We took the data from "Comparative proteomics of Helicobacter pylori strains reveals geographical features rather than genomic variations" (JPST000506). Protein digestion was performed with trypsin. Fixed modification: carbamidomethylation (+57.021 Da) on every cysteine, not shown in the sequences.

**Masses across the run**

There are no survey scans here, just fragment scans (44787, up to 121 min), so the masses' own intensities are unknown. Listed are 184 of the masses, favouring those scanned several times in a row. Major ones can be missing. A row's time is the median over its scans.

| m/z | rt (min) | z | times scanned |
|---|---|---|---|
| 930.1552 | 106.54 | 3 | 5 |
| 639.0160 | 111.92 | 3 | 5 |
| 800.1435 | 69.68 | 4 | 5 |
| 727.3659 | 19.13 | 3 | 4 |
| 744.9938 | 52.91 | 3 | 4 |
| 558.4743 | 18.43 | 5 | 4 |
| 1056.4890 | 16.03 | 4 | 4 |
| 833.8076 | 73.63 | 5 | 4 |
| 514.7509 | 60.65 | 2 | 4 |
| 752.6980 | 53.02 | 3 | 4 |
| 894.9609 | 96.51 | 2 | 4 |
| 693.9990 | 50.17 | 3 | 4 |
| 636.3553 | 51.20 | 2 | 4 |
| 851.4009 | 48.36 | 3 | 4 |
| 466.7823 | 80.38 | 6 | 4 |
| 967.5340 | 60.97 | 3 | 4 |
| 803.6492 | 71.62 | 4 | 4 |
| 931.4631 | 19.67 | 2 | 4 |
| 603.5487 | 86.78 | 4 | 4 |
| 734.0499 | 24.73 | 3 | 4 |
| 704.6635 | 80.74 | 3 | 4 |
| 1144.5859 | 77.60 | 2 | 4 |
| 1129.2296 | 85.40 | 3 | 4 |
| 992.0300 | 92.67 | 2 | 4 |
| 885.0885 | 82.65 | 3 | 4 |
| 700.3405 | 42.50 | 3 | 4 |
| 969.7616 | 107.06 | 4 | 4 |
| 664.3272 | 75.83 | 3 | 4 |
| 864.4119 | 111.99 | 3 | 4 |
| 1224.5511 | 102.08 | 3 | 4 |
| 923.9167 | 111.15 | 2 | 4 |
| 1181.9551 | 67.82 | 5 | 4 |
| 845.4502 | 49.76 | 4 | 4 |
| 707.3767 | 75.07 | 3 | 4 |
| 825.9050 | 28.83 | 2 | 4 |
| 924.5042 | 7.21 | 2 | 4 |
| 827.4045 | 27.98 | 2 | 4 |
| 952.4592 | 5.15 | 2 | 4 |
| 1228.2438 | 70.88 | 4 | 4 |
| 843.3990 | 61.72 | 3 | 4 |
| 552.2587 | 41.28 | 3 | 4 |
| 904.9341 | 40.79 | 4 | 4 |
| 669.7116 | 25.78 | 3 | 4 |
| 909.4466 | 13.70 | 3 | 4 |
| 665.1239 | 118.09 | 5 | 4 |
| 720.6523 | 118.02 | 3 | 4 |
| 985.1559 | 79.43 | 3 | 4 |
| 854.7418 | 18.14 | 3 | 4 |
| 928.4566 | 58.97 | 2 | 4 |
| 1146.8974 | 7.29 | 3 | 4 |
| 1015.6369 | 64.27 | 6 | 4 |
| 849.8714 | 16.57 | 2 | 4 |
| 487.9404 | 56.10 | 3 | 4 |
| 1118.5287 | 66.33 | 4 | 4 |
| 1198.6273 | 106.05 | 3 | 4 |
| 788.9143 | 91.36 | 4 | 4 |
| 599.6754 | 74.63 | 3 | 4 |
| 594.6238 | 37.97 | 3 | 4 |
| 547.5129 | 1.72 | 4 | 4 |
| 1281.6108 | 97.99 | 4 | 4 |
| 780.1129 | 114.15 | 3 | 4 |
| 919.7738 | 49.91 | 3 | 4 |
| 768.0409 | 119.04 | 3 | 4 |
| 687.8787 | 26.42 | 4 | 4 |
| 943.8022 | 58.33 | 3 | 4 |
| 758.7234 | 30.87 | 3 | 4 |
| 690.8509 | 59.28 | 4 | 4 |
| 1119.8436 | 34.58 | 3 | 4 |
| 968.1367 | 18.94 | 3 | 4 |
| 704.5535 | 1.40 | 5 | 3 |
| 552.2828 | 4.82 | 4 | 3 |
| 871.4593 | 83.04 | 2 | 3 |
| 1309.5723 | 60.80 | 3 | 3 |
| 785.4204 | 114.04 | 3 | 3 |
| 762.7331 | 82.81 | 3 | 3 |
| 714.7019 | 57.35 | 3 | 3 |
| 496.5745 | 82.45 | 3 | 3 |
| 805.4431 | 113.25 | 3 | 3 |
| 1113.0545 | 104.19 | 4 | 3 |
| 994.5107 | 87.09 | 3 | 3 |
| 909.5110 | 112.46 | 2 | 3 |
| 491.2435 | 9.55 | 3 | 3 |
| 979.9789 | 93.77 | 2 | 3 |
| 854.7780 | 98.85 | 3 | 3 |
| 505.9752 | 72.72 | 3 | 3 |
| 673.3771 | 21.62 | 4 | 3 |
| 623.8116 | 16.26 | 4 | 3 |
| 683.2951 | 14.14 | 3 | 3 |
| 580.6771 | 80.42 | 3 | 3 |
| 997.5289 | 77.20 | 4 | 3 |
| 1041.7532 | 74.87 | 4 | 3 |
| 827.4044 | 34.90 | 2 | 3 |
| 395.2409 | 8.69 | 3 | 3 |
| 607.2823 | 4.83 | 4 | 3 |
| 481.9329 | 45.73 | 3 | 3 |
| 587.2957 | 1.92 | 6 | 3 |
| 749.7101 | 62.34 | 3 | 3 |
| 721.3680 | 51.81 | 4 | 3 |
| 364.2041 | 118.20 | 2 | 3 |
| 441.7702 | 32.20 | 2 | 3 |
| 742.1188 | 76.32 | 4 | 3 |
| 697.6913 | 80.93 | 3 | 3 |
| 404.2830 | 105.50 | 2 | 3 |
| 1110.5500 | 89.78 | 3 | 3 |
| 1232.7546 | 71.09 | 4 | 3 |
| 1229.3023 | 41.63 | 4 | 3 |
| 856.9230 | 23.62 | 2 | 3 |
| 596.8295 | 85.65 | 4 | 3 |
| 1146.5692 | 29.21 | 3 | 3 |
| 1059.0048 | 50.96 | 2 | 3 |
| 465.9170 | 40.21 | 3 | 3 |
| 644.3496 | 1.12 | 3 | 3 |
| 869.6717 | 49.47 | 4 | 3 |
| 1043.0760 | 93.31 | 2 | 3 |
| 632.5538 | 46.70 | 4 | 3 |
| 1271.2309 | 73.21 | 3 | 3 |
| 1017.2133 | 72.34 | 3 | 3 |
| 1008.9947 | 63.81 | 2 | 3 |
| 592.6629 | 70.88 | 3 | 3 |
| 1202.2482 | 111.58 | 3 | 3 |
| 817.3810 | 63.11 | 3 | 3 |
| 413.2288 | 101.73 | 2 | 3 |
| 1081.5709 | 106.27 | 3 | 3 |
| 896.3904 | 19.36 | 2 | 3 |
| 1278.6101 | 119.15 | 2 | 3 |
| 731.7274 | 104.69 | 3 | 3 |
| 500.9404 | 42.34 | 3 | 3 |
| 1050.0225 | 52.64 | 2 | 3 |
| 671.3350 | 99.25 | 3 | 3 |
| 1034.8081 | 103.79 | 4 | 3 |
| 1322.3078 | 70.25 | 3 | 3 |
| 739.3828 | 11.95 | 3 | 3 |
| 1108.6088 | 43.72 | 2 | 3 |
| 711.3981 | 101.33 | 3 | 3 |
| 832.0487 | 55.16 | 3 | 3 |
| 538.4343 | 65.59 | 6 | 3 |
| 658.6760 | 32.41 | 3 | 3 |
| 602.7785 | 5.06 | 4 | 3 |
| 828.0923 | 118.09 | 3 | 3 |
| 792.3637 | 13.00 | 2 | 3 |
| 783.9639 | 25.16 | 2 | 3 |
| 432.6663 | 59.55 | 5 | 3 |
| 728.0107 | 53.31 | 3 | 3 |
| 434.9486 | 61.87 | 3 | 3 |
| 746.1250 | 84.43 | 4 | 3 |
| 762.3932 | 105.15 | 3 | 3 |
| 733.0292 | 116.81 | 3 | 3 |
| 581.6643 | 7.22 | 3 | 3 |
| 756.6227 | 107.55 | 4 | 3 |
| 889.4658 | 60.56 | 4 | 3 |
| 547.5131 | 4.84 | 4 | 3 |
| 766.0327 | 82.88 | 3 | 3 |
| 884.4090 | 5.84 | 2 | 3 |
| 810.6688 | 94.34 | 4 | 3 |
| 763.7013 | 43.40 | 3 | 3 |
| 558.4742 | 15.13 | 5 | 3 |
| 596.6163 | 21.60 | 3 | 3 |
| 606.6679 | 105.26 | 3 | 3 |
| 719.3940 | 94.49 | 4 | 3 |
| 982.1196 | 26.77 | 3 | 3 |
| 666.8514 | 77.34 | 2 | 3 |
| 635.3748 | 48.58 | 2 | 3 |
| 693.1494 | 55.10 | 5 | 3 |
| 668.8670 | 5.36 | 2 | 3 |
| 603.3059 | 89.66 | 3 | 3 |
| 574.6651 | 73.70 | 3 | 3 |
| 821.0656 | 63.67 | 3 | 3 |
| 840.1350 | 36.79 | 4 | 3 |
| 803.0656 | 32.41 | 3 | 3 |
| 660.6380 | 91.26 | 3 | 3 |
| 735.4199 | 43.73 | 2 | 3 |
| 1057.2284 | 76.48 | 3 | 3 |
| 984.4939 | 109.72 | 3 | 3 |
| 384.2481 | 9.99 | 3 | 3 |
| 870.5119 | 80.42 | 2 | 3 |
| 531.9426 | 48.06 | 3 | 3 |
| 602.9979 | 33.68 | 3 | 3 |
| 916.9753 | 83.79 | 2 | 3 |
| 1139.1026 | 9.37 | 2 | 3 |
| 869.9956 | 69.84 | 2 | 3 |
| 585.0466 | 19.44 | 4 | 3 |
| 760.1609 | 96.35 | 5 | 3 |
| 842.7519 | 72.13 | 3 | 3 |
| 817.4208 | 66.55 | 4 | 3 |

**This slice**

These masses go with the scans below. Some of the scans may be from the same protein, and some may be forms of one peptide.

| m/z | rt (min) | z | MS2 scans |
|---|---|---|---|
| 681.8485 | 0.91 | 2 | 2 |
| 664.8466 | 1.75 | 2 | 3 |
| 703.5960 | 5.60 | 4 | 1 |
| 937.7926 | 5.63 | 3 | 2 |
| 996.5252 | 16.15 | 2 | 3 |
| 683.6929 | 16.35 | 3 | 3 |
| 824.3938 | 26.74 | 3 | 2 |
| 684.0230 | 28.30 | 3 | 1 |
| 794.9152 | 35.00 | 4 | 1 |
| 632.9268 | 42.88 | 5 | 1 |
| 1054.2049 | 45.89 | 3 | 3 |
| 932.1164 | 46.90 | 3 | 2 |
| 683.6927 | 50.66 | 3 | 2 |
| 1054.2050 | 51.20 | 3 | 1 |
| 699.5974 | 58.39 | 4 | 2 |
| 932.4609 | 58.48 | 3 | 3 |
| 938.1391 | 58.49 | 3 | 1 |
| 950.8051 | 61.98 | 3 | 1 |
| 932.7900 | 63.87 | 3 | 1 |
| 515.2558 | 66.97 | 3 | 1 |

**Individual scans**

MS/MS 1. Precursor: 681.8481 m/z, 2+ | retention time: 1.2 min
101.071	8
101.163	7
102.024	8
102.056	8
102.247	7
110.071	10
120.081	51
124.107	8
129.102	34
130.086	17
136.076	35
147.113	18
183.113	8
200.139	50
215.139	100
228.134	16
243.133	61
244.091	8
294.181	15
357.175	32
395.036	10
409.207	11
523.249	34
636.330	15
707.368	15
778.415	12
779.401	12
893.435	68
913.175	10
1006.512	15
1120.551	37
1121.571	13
Peptide call: IEDLNAALNDFK 0.99
Peak labels: 147.113 (y1) | 294.181 (y2) | 409.207 (y3) | 523.249 (y4) | 636.330 (y5) | 707.368 (y6) | 778.415 (y7) | 1120.551 (y10) | 243.133 (b2) | 129.102 (y1-18) | 130.086 (y1-17) | 215.139 (a2) | 200.139 (internal-LN-28) | 228.134 (internal-LN) | 102.056 (immonium E) | 120.081 (immonium F)

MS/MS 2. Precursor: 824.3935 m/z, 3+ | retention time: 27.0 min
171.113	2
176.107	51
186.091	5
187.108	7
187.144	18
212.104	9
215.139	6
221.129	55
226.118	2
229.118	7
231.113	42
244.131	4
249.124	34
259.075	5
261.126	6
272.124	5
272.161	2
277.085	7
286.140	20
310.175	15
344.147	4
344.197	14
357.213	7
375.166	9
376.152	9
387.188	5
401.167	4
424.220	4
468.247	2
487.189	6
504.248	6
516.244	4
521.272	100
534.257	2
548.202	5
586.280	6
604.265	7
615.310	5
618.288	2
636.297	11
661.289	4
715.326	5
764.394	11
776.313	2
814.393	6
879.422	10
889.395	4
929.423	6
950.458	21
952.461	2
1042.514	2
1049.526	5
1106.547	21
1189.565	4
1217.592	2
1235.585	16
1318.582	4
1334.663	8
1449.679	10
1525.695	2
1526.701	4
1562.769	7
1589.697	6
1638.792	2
Peptide call: FTLGDVEM[+15.9949]LDVEGVADKDPNYK 0.65; or FTLGDM[+15.9949]EVLDVEGVADKDPNYK 0.20
The fragments do not clearly separate these candidates.
Peak labels (best match): 310.175 (y2) | 424.220 (y3) | 521.272 (y4) | 636.297 (y5) | 764.394 (y6) | 879.422 (y7) | 950.458 (y8) | 1049.526 (y9) | 1106.547 (y10) | 1235.585 (y11) | 1334.663 (y12) | 1449.679 (y13) | 1562.769 (y14) | 249.124 (b2) | 534.257 (b5) | 504.248 (y4-17) | 1217.592 (y11-18) | 231.113 (b2-18) | 344.197 (b3-18) | 516.244 (b5-18) | 615.310 (b6-18) | 221.129 (a2) | 171.113 (internal-LG) | 187.144 (internal-TL-28) | 212.104 (internal-PN) | 215.139 (internal-TL) | 229.118 (internal-VE) | 244.131 (internal-DK) | 259.075 (internal-EM[+15.9949]-18) | 261.126 (internal-M[+15.9949]L) | 272.124 (internal-GDV) | 272.161 (internal-TLG) | 277.085 (internal-EM[+15.9949]) | 286.140 (internal-LGD) | 344.147 (internal-DVE) | 375.166 (internal-PNY) | 376.152 (internal-VEM[+15.9949]) | 387.188 (internal-TLGD) | 401.167 (internal-GDVE)

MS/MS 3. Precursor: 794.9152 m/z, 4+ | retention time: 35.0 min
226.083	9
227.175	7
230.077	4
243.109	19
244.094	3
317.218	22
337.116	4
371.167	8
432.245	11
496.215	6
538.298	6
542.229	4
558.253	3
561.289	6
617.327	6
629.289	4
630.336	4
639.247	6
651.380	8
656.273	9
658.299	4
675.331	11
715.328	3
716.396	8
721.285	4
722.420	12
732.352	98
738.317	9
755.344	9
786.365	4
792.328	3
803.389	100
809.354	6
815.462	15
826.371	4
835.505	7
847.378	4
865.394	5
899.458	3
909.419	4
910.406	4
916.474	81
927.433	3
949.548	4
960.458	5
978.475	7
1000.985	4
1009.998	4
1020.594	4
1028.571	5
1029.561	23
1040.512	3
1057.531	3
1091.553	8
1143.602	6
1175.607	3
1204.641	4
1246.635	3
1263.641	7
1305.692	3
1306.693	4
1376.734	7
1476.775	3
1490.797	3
Peptide call: NQQGNNVATLINVHLNNGSGLVIAGNEDGIK at M+3 0.90
Peak labels: 317.218 (y3) | 432.245 (y4) | 561.289 (y5) | 675.331 (y6) | 732.352 (y7) | 803.389 (y8) | 916.474 (y9) | 243.109 (b2) | 371.167 (b3) | 542.229 (b5) | 656.273 (b6) | 755.344 (b7) | 927.433 (b9) | 1040.512 (b10) | 658.299 (y6-17) | 715.328 (y7-17) | 786.365 (y8-17) | 226.083 (b2-17) | 639.247 (b6-17) | 738.317 (b7-17) | 809.354 (b8-17) | 909.419 (b9-18) | 910.406 (b9-17) | 227.175 (internal-LI) | 244.094 (internal-NE)

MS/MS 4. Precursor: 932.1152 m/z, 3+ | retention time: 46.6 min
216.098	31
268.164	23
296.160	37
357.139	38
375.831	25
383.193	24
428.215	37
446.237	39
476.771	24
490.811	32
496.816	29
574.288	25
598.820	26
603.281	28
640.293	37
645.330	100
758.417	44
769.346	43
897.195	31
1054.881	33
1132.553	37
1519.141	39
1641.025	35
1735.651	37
Peptide call: [-17.0265]-QALSQEEIQNKVDFM[+15.9949]EFLAQNNAK 0.90
Peak labels: 446.237 (y4) | 574.288 (y5) | 645.330 (y6) | 758.417 (y7) | 296.160 (b3) | 383.193 (b4) | 640.293 (b6) | 769.346 (b7) | 268.164 (a3) | 216.098 (internal-SQ)

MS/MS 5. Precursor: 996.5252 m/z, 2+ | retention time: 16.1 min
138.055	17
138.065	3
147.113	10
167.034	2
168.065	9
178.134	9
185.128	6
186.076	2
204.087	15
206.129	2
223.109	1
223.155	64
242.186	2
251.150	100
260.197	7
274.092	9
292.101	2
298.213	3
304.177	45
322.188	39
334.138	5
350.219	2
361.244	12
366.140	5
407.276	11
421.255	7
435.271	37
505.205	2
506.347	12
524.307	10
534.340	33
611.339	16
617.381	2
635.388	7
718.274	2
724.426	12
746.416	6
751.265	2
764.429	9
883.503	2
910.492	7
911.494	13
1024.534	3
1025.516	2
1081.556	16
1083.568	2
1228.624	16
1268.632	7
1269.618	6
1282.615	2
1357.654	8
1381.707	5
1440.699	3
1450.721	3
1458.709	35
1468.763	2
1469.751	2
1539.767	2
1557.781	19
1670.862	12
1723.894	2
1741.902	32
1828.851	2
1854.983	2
Peptide call: HLALVTEFGNGELSYTLK 0.99
Peak labels: 147.113 (y1) | 260.197 (y2) | 361.244 (y3) | 524.307 (y4) | 611.339 (y5) | 724.426 (y6) | 910.492 (y8) | 1024.534 (y9) | 1081.556 (y10) | 1228.624 (y11) | 1357.654 (y12) | 1458.709 (y13) | 1557.781 (y14) | 1670.862 (y15) | 1741.902 (y16) | 1854.983 (y17) | 251.150 (b2) | 322.188 (b3) | 435.271 (b4) | 534.340 (b5) | 635.388 (b6) | 764.429 (b7) | 911.494 (b8) | 1268.632 (b12) | 1381.707 (b13) | 242.186 (y2-18) | 1440.699 (y13-18) | 1539.767 (y14-18) | 1723.894 (y16-18) | 304.177 (b3-18) | 617.381 (b6-18) | 746.416 (b7-18) | 1450.721 (b14-18) | 223.155 (a2) | 407.276 (a4) | 506.347 (a5) | 883.503 (a8) | 185.128 (internal-LA) | 298.213 (internal-LAL) | 334.138 (internal-EFG)

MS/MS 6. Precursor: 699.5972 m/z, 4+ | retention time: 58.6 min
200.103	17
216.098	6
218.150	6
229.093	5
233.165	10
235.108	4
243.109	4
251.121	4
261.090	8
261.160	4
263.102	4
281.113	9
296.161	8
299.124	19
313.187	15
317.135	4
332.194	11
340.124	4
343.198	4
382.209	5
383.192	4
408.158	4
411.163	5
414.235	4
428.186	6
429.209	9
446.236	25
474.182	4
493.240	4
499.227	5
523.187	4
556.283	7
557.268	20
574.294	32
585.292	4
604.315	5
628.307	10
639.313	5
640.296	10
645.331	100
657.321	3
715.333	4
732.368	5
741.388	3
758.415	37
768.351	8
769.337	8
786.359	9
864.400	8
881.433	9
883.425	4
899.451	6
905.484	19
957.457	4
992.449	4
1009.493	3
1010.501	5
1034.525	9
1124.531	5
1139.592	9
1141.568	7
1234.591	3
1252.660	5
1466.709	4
Compared with scan 4, this peptide measures about 1.04 Da heavier. Recurring here: scan 4's y4, y5, y6 and y7.
Peptide call: QALSQEEIQNKVDFMEFLAQNNAK 0.99
Peak labels: 218.150 (y2) | 332.194 (y3) | 446.236 (y4) | 574.294 (y5) | 645.331 (y6) | 758.415 (y7) | 905.484 (y8) | 1034.525 (y9) | 200.103 (b2) | 313.187 (b3) | 657.321 (b6) | 786.359 (b7) | 899.451 (b8) | 881.433 (b15^2) | 429.209 (y4-17) | 557.268 (y5-17) | 628.307 (y6-17) | 741.388 (y7-17) | 296.161 (b3-17) | 382.209 (b4-18) | 383.192 (b4-17) | 639.313 (b6-18) | 640.296 (b6-17) | 768.351 (b7-18) | 769.337 (b7-17) | 1009.493 (b9-18) | 1124.531 (b10-17) | 1466.709 (b13-17) | 216.098 (internal-SQ) | 229.093 (internal-NN) | 233.165 (internal-FL-28) | 235.108 (internal-DF-28) | 243.109 (internal-QN) | 261.090 (internal-ME) | 261.160 (internal-FL) | 263.102 (internal-DF) | 343.198 (internal-KVD) | 408.158 (internal-FME) | 428.186 (internal-AQNN) | 474.182 (internal-SQEE) | 523.187 (internal-DFME)

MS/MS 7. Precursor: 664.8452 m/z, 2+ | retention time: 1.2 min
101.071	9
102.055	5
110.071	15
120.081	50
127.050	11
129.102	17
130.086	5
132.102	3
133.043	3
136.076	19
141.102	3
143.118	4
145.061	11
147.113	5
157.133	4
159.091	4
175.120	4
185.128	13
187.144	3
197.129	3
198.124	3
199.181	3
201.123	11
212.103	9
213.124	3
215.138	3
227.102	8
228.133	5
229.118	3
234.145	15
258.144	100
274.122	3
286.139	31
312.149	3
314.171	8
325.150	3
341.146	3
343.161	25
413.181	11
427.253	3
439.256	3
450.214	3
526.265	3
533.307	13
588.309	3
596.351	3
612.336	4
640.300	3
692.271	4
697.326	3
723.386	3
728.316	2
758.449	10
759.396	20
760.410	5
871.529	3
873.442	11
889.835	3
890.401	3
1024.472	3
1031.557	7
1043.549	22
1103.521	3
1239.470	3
Peptide call: DLNINPEWISK 0.99
Peak labels: 147.113 (y1) | 234.145 (y2) | 533.307 (y4) | 759.396 (y6) | 873.442 (y7) | 229.118 (b2) | 343.161 (b3) | 129.102 (y1-18) | 130.086 (y1-17) | 325.150 (b3-18) | 201.123 (a2) | 102.055 (immonium E) | 159.091 (immonium W)

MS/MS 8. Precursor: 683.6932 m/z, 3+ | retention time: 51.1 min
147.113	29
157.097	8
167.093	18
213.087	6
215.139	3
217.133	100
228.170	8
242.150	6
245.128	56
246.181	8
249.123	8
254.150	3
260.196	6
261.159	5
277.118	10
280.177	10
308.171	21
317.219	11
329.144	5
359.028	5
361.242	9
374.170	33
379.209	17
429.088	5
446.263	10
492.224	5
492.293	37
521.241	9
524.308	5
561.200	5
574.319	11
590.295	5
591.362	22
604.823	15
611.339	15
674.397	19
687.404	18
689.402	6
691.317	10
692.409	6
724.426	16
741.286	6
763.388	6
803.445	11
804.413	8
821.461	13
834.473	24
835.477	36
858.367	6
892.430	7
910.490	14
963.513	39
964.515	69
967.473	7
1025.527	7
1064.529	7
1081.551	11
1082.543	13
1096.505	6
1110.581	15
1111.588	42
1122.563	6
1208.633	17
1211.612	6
Compared with scan 5, the neutral mass is about 57.02 Da heavier. Shared peaks include that scan's y1, y2, y3, y4, y5, y6, y8 and y10. Shifted by that mass: scan 5's b2 to 308.171 (b3 here), b3 to 379.209 (b4 here), b4 to 492.293 (b5 here), b5 to 591.362 (b6 here), b6 to 692.409 (b7 here).
Peptide call: GHLALVTEFGNGELSYTLK 0.99
Peak labels: 147.113 (y1) | 260.196 (y2) | 361.242 (y3) | 524.308 (y4) | 611.339 (y5) | 724.426 (y6) | 910.490 (y8) | 1081.551 (y10) | 308.171 (b3) | 379.209 (b4) | 492.293 (b5) | 591.362 (b6) | 692.409 (b7) | 821.461 (b8) | 763.388 (b15^2) | 1064.529 (y10-17) | 674.397 (b7-18) | 803.445 (b8-18) | 1122.563 (b11-17) | 590.295 (b12-17^2) | 167.093 (a2) | 280.177 (a3)

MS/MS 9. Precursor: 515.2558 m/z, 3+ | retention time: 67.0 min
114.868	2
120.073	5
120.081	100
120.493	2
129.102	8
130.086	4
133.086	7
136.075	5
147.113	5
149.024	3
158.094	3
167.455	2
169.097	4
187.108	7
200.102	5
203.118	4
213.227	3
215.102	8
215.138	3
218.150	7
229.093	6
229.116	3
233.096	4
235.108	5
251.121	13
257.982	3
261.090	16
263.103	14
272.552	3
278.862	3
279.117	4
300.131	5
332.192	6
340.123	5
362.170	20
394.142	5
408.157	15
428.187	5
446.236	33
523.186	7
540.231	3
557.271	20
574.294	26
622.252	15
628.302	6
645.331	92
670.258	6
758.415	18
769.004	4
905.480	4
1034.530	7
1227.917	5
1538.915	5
Peptide call: IDFMEFLAQNNAK at M+3 0.99
Peak labels: 147.113 (y1) | 218.150 (y2) | 332.192 (y3) | 446.236 (y4) | 574.294 (y5) | 645.331 (y6) | 758.415 (y7) | 905.480 (y8) | 1034.530 (y9) | 229.116 (b2) | 129.102 (y1-18) | 130.086 (y1-17) | 557.271 (y5-17) | 628.302 (y6-17) | 200.102 (internal-AQ) | 229.093 (internal-NN) | 233.096 (internal-ME-28) | 235.108 (internal-DF-28) | 251.121 (internal-FM-28) | 261.090 (internal-ME) | 263.103 (internal-DF) | 279.117 (internal-FM) | 300.131 (internal-NNA) | 394.142 (internal-DFM) | 408.157 (internal-FME) | 428.187 (internal-AQNN) | 523.186 (internal-DFME) | 120.081 (immonium F)

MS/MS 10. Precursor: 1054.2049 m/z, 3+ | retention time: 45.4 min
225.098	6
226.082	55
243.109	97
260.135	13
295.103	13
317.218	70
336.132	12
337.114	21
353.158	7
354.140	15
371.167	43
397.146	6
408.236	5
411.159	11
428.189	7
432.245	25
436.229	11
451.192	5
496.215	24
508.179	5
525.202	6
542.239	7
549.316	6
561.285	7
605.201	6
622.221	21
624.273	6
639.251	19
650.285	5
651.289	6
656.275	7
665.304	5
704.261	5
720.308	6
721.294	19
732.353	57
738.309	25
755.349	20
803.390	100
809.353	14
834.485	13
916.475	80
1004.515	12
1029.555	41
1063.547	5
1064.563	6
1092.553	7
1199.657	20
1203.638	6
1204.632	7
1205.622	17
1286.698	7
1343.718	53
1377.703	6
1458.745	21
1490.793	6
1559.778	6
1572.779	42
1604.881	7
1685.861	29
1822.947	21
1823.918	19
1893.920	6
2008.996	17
Peptide call: NQQGNNVATLINAHLNNGSGLIIAGNEDGIK at M+1 0.90
Peak labels: 317.218 (y3) | 432.245 (y4) | 561.285 (y5) | 732.353 (y7) | 803.390 (y8) | 916.475 (y9) | 1029.555 (y10) | 1199.657 (y12) | 1286.698 (y13) | 1343.718 (y14) | 243.109 (b2) | 371.167 (b3) | 428.189 (b4) | 656.275 (b6) | 755.349 (b7) | 225.098 (b2-18) | 226.082 (b2-17) | 353.158 (b3-18) | 354.140 (b3-17) | 411.159 (b4-17) | 525.202 (b5-17) | 639.251 (b6-17) | 809.353 (b8-17) | 436.229 (internal-INAH)

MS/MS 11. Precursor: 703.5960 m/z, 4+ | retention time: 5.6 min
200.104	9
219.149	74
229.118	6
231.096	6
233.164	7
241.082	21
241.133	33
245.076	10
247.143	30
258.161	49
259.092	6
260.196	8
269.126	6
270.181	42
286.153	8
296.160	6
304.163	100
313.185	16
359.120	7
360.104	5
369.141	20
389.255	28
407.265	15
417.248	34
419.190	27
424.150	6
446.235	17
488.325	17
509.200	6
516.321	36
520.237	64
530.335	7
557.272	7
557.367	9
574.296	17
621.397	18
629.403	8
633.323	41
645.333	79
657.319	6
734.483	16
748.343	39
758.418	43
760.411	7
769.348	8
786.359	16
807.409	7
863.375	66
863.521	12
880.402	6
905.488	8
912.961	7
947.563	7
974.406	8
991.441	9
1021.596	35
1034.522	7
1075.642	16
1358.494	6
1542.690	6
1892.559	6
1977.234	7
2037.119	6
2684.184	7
Against scan 6, this peptide measures about 16.00 Da heavier. Shared peaks include scan 6's b6, b7, y4, y5, y6, y7, y8 and y9.
Peptide call: QALSQEEIQNKVDFM[+15.9949]EFLAQNNAK 0.90
Peak labels: 446.235 (y4) | 574.296 (y5) | 645.333 (y6) | 758.418 (y7) | 905.488 (y8) | 1034.522 (y9) | 200.104 (b2) | 313.185 (b3) | 657.319 (b6) | 786.359 (b7) | 557.272 (y5-17) | 296.160 (b3-17) | 769.348 (b7-17) | 807.409 (b14-17^2) | 880.402 (b15-18^2)
Further peaks fit a co-eluting peptide: EEQGTEITLFLK, charge 2, m/z 704.37; its peaks: 259.092 (b2) | 260.196 (y2) | 407.265 (y3) | 621.397 (y5) | 734.483 (y6) | 863.521 (y7) | 1021.596 (y9)

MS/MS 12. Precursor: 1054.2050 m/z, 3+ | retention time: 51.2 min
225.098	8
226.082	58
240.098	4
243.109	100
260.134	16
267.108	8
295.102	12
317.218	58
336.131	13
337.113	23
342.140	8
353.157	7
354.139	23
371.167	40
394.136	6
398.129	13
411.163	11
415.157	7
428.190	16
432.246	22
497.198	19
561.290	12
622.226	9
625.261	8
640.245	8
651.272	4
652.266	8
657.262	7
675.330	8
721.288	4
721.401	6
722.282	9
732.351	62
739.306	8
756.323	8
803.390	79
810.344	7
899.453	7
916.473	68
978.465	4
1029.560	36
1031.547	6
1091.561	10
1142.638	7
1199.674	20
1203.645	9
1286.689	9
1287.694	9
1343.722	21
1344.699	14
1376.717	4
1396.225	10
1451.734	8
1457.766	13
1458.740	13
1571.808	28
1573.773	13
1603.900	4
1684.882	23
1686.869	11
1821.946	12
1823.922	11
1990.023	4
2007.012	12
Peptide call: NQQGNNVATLINAHLNNGSGLIIAGNEDGIK at M+1 0.45; or DQQGNNVATLINAHLNNGSGLIIAGNEDGIK 0.45
The fragments do not clearly separate these candidates.
Peak labels (best match): 317.218 (y3) | 432.246 (y4) | 561.290 (y5) | 675.330 (y6) | 732.351 (y7) | 803.390 (y8) | 916.473 (y9) | 1029.560 (y10) | 1142.638 (y11) | 1199.674 (y12) | 1286.689 (y13) | 1343.722 (y14) | 1457.766 (y15) | 1571.808 (y16) | 1684.882 (y17) | 1821.946 (y18) | 2007.012 (y20) | 243.109 (b2) | 371.167 (b3) | 428.190 (b4) | 899.453 (y9-17) | 1990.023 (y20-17) | 225.098 (b2-18) | 226.082 (b2-17) | 353.157 (b3-18) | 354.139 (b3-17) | 411.163 (b4-17) | 1287.694 (y13 13C)

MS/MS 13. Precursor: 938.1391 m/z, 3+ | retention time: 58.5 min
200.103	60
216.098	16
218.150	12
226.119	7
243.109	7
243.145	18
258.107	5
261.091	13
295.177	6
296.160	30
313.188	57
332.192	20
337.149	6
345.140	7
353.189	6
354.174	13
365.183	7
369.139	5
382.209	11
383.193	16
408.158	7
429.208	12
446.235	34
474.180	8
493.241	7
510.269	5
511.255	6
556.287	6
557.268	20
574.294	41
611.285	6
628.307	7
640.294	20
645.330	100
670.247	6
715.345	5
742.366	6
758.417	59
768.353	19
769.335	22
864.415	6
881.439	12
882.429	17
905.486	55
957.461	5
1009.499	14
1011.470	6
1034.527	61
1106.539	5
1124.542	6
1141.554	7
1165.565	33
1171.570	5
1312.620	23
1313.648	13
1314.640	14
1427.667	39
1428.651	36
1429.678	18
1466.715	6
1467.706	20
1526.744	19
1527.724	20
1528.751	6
Peptide call: QALSQEEIKNKVDFM[+15.9949]EFLAQNNAK at M+1 0.90
Peak labels: 218.150 (y2) | 332.192 (y3) | 446.235 (y4) | 574.294 (y5) | 645.330 (y6) | 758.417 (y7) | 905.486 (y8) | 1034.527 (y9) | 200.103 (b2) | 313.188 (b3) | 429.208 (y4-17) | 557.268 (y5-17) | 628.307 (y6-17) | 295.177 (b3-18) | 296.160 (b3-17) | 382.209 (b4-18) | 383.193 (b4-17) | 510.269 (b5-18) | 511.255 (b5-17) | 640.294 (b6-17) | 768.353 (b7-18) | 769.335 (b7-17) | 881.439 (b8-18) | 216.098 (internal-SQ) | 243.109 (internal-QN) | 243.145 (internal-KN) | 258.107 (internal-QE) | 345.140 (internal-SQE) | 474.180 (internal-SQEE)

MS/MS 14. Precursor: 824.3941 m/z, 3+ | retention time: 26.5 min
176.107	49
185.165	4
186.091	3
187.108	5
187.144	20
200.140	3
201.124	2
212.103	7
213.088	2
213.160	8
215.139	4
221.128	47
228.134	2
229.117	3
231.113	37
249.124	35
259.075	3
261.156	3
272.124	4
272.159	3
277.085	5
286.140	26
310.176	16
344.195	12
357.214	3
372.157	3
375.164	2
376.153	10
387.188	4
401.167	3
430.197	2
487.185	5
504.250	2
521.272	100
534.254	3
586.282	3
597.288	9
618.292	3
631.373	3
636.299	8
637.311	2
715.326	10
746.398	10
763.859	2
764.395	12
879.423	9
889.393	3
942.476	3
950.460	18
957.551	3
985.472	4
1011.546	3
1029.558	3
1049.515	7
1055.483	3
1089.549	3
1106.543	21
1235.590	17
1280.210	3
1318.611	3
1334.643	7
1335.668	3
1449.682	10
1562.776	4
Peptide call: FTLGDM[+15.9949]EVLDVEGVADKDPNYK 0.50; or FTLGDVEM[+15.9949]LDVEGVADKDPNYK 0.40
The fragments do not clearly separate these candidates.
Peak labels (best match): 310.176 (y2) | 521.272 (y4) | 636.299 (y5) | 764.395 (y6) | 879.423 (y7) | 950.460 (y8) | 1049.515 (y9) | 1106.543 (y10) | 1235.590 (y11) | 618.292 (y11^2) | 1334.643 (y12) | 1449.682 (y13) | 1562.776 (y14) | 1055.483 (y19^2) | 249.124 (b2) | 534.254 (b5) | 504.250 (y4-17) | 231.113 (b2-18) | 344.195 (b3-18) | 221.128 (a2) | 185.165 (internal-VL-28) | 187.144 (internal-TL-28) | 201.124 (internal-EV-28) | 212.103 (internal-PN) | 213.088 (internal-DP) | 213.160 (internal-VL) | 215.139 (internal-TL) | 228.134 (internal-GVA) | 229.117 (internal-EV) | 259.075 (internal-M[+15.9949]E-18) | 272.159 (internal-TLG) | 277.085 (internal-M[+15.9949]E) | 286.140 (internal-LGD) | 375.164 (internal-PNY) | 376.153 (internal-M[+15.9949]EV) | 387.188 (internal-TLGD) | 401.167 (internal-DVEG)

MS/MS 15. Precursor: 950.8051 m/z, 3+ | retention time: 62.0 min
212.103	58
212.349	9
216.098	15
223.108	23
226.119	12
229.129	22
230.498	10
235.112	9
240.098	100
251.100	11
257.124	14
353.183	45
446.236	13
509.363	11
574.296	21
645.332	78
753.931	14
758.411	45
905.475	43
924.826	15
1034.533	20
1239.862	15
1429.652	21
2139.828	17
Peptide call: [-17.0265]-QAWSQKEIQNKVDFMEFLAQNNAK 0.90
Peak labels: 446.236 (y4) | 574.296 (y5) | 645.332 (y6) | 758.411 (y7) | 905.475 (y8) | 1034.533 (y9)

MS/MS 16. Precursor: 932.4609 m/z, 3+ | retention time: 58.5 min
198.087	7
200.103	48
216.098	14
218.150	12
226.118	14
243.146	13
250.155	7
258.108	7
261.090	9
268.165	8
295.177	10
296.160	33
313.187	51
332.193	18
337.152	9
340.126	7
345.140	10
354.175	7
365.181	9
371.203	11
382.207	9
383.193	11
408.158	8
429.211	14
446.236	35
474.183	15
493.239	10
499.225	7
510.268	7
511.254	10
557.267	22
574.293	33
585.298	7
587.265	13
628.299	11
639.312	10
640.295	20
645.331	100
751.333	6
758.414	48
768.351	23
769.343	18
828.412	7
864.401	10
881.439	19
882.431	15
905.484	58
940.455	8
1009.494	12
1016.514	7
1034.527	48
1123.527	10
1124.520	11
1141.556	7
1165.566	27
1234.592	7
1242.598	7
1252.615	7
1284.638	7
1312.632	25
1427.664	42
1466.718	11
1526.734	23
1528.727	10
The same neutral mass as scan 6, in a different charge state and at about the same time. The peaks in common include that scan's y2, y3, y4, y5, y6, y7, y8 and y9.
Peptide call: QALSQEEIQNKVDFMEFLAQNNAK 0.99
Peak labels: 218.150 (y2) | 332.193 (y3) | 446.236 (y4) | 574.293 (y5) | 645.331 (y6) | 758.414 (y7) | 905.484 (y8) | 1034.527 (y9) | 1165.566 (y10) | 1312.632 (y11) | 1427.664 (y12) | 1526.734 (y13) | 200.103 (b2) | 313.187 (b3) | 1141.556 (b10) | 429.211 (y4-17) | 557.267 (y5-17) | 628.299 (y6-17) | 1016.514 (y9-18) | 940.455 (y16-17^2) | 295.177 (b3-18) | 296.160 (b3-17) | 382.207 (b4-18) | 383.193 (b4-17) | 510.268 (b5-18) | 511.254 (b5-17) | 639.312 (b6-18) | 640.295 (b6-17) | 768.351 (b7-18) | 769.343 (b7-17) | 1009.494 (b9-18) | 1124.520 (b10-17) | 1252.615 (b11-17) | 1466.718 (b13-17) | 198.087 (internal-SQ-18) | 216.098 (internal-SQ) | 243.146 (internal-NK) | 258.108 (internal-QE) | 261.090 (internal-ME) | 345.140 (internal-SQE) | 371.203 (internal-QNK) | 408.158 (internal-FME) | 474.183 (internal-SQEE)

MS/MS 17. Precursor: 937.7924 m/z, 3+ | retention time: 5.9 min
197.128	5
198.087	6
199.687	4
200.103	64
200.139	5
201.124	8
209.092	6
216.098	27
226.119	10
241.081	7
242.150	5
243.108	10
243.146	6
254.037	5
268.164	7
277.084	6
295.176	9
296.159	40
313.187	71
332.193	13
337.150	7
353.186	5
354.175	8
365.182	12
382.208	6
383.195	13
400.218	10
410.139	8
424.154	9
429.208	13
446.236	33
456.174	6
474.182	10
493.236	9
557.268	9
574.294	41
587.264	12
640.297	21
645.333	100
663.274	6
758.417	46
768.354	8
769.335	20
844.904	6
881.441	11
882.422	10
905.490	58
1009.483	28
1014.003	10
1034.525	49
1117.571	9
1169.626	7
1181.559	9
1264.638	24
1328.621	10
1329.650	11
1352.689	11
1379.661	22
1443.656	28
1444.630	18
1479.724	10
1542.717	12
The same neutral mass as scan 11, at another charge and at about the same time. Shared peaks include that scan's b2, b3, y4, y5, y6, y7, y8 and y9.
Peptide call: QALSQEEIQNKVDFM[+15.9949]EFLAQNNAK 0.99
Peak labels: 332.193 (y3) | 446.236 (y4) | 574.294 (y5) | 645.333 (y6) | 758.417 (y7) | 905.490 (y8) | 1034.525 (y9) | 1181.559 (y10) | 1328.621 (y11) | 1443.656 (y12) | 1542.717 (y13) | 200.103 (b2) | 313.187 (b3) | 400.218 (b4) | 200.139 (y2-18) | 201.124 (y2-17) | 429.208 (y4-17) | 557.268 (y5-17) | 1264.638 (y11-64) | 1379.661 (y12-64) | 295.176 (b3-18) | 296.159 (b3-17) | 382.208 (b4-18) | 383.195 (b4-17) | 640.297 (b6-17) | 768.354 (b7-18) | 769.335 (b7-17) | 881.441 (b8-18) | 882.422 (b8-17) | 1009.483 (b9-18) | 198.087 (internal-SQ-18) | 216.098 (internal-SQ) | 242.150 (internal-IQ) | 243.108 (internal-QN) | 243.146 (internal-NK) | 277.084 (internal-M[+15.9949]E) | 410.139 (internal-DFM[+15.9949]) | 424.154 (internal-FM[+15.9949]E) | 474.182 (internal-SQEE)

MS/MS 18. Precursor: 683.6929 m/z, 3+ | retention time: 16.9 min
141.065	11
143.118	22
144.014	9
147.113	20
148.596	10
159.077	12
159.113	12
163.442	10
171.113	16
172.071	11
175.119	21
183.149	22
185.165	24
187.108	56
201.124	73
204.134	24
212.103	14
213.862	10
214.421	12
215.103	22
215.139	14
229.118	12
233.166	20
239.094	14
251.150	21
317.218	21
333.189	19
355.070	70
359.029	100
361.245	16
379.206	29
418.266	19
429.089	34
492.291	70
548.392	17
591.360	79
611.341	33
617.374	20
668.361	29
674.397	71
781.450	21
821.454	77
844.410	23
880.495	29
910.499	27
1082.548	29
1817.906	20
Same precursor as scan 8, but 34 min earlier. Shared peaks include that scan's b4, b5, b6, b8, y1, y3, y5 and y8.
Peptide call: GHLALVTEFGNGELSYTLK 0.90
Peak labels: 147.113 (y1) | 361.245 (y3) | 611.341 (y5) | 910.499 (y8) | 379.206 (b4) | 492.291 (b5) | 591.360 (b6) | 821.454 (b8) | 674.397 (b7-18)

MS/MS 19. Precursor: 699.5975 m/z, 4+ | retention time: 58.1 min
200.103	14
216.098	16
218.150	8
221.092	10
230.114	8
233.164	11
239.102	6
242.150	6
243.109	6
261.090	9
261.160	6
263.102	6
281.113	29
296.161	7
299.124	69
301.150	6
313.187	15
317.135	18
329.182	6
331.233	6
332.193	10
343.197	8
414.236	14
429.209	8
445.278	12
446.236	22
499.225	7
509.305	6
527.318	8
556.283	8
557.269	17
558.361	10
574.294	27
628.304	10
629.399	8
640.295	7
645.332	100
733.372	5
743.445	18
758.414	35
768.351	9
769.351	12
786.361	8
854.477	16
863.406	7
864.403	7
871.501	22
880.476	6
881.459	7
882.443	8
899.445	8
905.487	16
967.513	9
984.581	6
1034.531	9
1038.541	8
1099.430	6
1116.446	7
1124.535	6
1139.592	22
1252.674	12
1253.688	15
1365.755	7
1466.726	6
The same neutral mass as scan 16, at another charge and at about the same time. The peaks in common include scan 16's y2, y3, y4, y5, y6, y7, y8 and y9.
Peptide call: QALSQEEIQNKVDFMEFLAQNNAK 0.99
Peak labels: 218.150 (y2) | 332.193 (y3) | 446.236 (y4) | 574.294 (y5) | 645.332 (y6) | 758.414 (y7) | 905.487 (y8) | 1034.531 (y9) | 200.103 (b2) | 313.187 (b3) | 786.361 (b7) | 899.445 (b8) | 429.209 (y4-17) | 557.269 (y5-17) | 628.304 (y6-17) | 296.161 (b3-17) | 640.295 (b6-17) | 768.351 (b7-18) | 733.372 (b13-18^2) | 216.098 (internal-SQ) | 233.164 (internal-FL-28) | 242.150 (internal-IQ) | 243.109 (internal-QN) | 261.090 (internal-ME) | 261.160 (internal-FL) | 263.102 (internal-DF) | 329.182 (internal-LSQ) | 343.197 (internal-KVD)

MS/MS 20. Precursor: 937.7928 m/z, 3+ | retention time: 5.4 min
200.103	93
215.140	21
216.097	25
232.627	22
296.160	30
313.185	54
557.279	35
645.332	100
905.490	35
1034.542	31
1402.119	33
Same precursor as scan 17. Shared peaks include scan 17's b2, b3, y6, y8 and y9.
Peptide call: QALSQEEIQNKVDFM[+15.9949]EFLAQNNAK 0.60
Peak labels: 645.332 (y6) | 905.490 (y8) | 1034.542 (y9) | 200.103 (b2) | 313.185 (b3) | 296.160 (b3-17) | 216.097 (internal-SQ)

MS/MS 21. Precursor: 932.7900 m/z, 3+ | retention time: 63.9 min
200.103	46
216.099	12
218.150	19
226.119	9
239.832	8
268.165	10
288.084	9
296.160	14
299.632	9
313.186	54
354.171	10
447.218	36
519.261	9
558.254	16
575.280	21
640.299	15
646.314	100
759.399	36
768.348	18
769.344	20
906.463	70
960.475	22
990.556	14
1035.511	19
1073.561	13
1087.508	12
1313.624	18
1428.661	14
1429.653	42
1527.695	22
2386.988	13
Against scan 19, this peptide measures about 0.99 Da heavier. The peaks in common include that scan's b2, b3 and y2. Moved by the same mass: that scan's y4 to 447.218, y5 to 575.280, y6 to 646.314, y7 to 759.399, y8 to 906.463.
Peptide call: QALSQEEIQNKVDFMEFLAQNN[+0.9840]AK 0.85; or QALSQEEIQNKVDFMEFLAQN[+0.9840]NAK 0.15
The doubt is over which residue is modified.
Peak labels (best match): 218.150 (y2) | 447.218 (y4) | 575.280 (y5) | 646.314 (y6) | 759.399 (y7) | 906.463 (y8) | 1035.511 (y9) | 1313.624 (y11) | 1428.661 (y12) | 200.103 (b2) | 313.186 (b3) | 558.254 (y5-17) | 296.160 (b3-17) | 640.299 (b6-17) | 768.348 (b7-18) | 769.344 (b7-17) | 216.099 (internal-SQ)

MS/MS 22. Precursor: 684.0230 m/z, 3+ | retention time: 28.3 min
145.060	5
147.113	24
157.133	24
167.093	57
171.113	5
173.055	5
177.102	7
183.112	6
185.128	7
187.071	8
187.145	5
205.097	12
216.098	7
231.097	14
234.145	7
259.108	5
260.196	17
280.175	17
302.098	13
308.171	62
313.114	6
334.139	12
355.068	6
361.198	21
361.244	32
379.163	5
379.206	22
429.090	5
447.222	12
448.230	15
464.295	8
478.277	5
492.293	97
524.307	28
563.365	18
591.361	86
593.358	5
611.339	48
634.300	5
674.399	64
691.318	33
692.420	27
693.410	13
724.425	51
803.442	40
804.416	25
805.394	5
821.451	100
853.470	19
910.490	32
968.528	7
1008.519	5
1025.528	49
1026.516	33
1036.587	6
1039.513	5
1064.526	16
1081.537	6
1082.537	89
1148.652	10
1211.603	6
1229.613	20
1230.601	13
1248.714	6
Peptide call: GHLALVTEFGNGELSYTLK at M+1 0.90
Peak labels: 147.113 (y1) | 260.196 (y2) | 361.244 (y3) | 524.307 (y4) | 611.339 (y5) | 724.425 (y6) | 853.470 (y7) | 910.490 (y8) | 308.171 (b3) | 379.206 (b4) | 492.293 (b5) | 591.361 (b6) | 821.451 (b8) | 968.528 (b9) | 1064.526 (y10-17) | 1211.603 (y11-17) | 361.198 (b4-18) | 674.399 (b7-18) | 803.442 (b8-18) | 167.093 (a2) | 280.175 (a3) | 464.295 (a5) | 563.365 (a6) | 157.133 (internal-LA-28) | 177.102 (internal-FG-28) | 185.128 (internal-LA) | 187.071 (internal-GE) | 205.097 (internal-FG) | 231.097 (internal-TE) | 334.139 (internal-EFG)

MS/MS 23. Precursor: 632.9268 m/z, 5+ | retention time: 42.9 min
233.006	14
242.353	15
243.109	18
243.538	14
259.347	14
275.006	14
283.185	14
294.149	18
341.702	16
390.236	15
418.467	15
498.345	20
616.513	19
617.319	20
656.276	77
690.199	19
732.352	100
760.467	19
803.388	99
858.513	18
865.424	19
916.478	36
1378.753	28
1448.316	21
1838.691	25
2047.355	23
Peptide call: NQQGNNVATLINAHLNN[+0.9840]GSGLIIAGNEDGIK 0.35; or NQQGNNVATLINAHLN[+0.9840]NGSGLIIAGNEDGIK 0.05; or NQQGNNVATLIN[+0.9840]AHLNNGSGLIIAGNEDGIK 0.05
Peak labels (best match): 732.352 (y7) | 803.388 (y8) | 916.478 (y9) | 243.109 (b2) | 656.276 (b6)

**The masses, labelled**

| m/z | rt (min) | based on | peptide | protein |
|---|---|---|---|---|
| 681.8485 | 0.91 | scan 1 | IEDLNAALNDFK | a variant or close relative of cagA |
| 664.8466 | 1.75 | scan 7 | DLNINPEWISK | a variant or close relative of cagA |
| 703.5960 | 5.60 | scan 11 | QALSQEEIQNKVDFM[+15.9949]EFLAQNNAK | a variant or close relative of cagA |
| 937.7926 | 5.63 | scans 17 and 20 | QALSQEEIQNKVDFM[+15.9949]EFLAQNNAK | a variant or close relative of cagA |
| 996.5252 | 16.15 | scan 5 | HLALVTEFGNGELSYTLK | a variant or close relative of cagA |
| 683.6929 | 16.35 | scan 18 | GHLALVTEFGNGELSYTLK | a variant or close relative of cagA |
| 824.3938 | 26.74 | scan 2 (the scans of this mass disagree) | FTLGDVEM[+15.9949]LDVEGVADKDPNYK (uncertain) | cagA, if the peptide is right |
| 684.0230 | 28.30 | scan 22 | GHLALVTEFGNGELSYTLK at M+1 | a variant or close relative of cagA |
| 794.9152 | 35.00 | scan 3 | NQQGNNVATLINVHLNNGSGLVIAGNEDGIK at M+3 | - |
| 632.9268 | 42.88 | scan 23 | NQQGNNVATLINAHLNN[+0.9840]GSGLIIAGNEDGIK (only a guess) | a variant or close relative of cagA, if the peptide is right |
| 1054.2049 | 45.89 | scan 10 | NQQGNNVATLINAHLNNGSGLIIAGNEDGIK at M+1 | a variant or close relative of cagA |
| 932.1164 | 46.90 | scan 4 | [-17.0265]-QALSQEEIQNKVDFM[+15.9949]EFLAQNNAK | a variant or close relative of cagA |
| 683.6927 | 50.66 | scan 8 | GHLALVTEFGNGELSYTLK | a variant or close relative of cagA |
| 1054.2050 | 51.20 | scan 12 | NQQGNNVATLINAHLNNGSGLIIAGNEDGIK at M+1 (only a guess) | a variant or close relative of cagA, if the peptide is right |
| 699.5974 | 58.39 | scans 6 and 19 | QALSQEEIQNKVDFMEFLAQNNAK | a variant or close relative of cagA |
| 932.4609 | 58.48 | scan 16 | QALSQEEIQNKVDFMEFLAQNNAK | a variant or close relative of cagA |
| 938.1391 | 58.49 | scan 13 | QALSQEEIKNKVDFM[+15.9949]EFLAQNNAK at M+1 | - |
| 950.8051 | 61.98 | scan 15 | [-17.0265]-QAWSQKEIQNKVDFMEFLAQNNAK | a variant or close relative of cagA |
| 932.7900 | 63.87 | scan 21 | QALSQEEIQNKVDFMEFLAQNN[+0.9840]AK (site uncertain) | a variant or close relative of cagA |
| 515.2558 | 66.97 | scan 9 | IDFMEFLAQNNAK at M+3 | a variant or close relative of cagA |

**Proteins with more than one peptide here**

- Scans 1, 4, 5, 6, 7, 8, 9, 10, 11, 15, 16, 17, 18, 19, 21 and 22: 8 peptides of Cag pathogenicity island protein (cagA, Q8KZI6) or of its close relatives. Scans 2, 12, 20 and 23 may belong here too.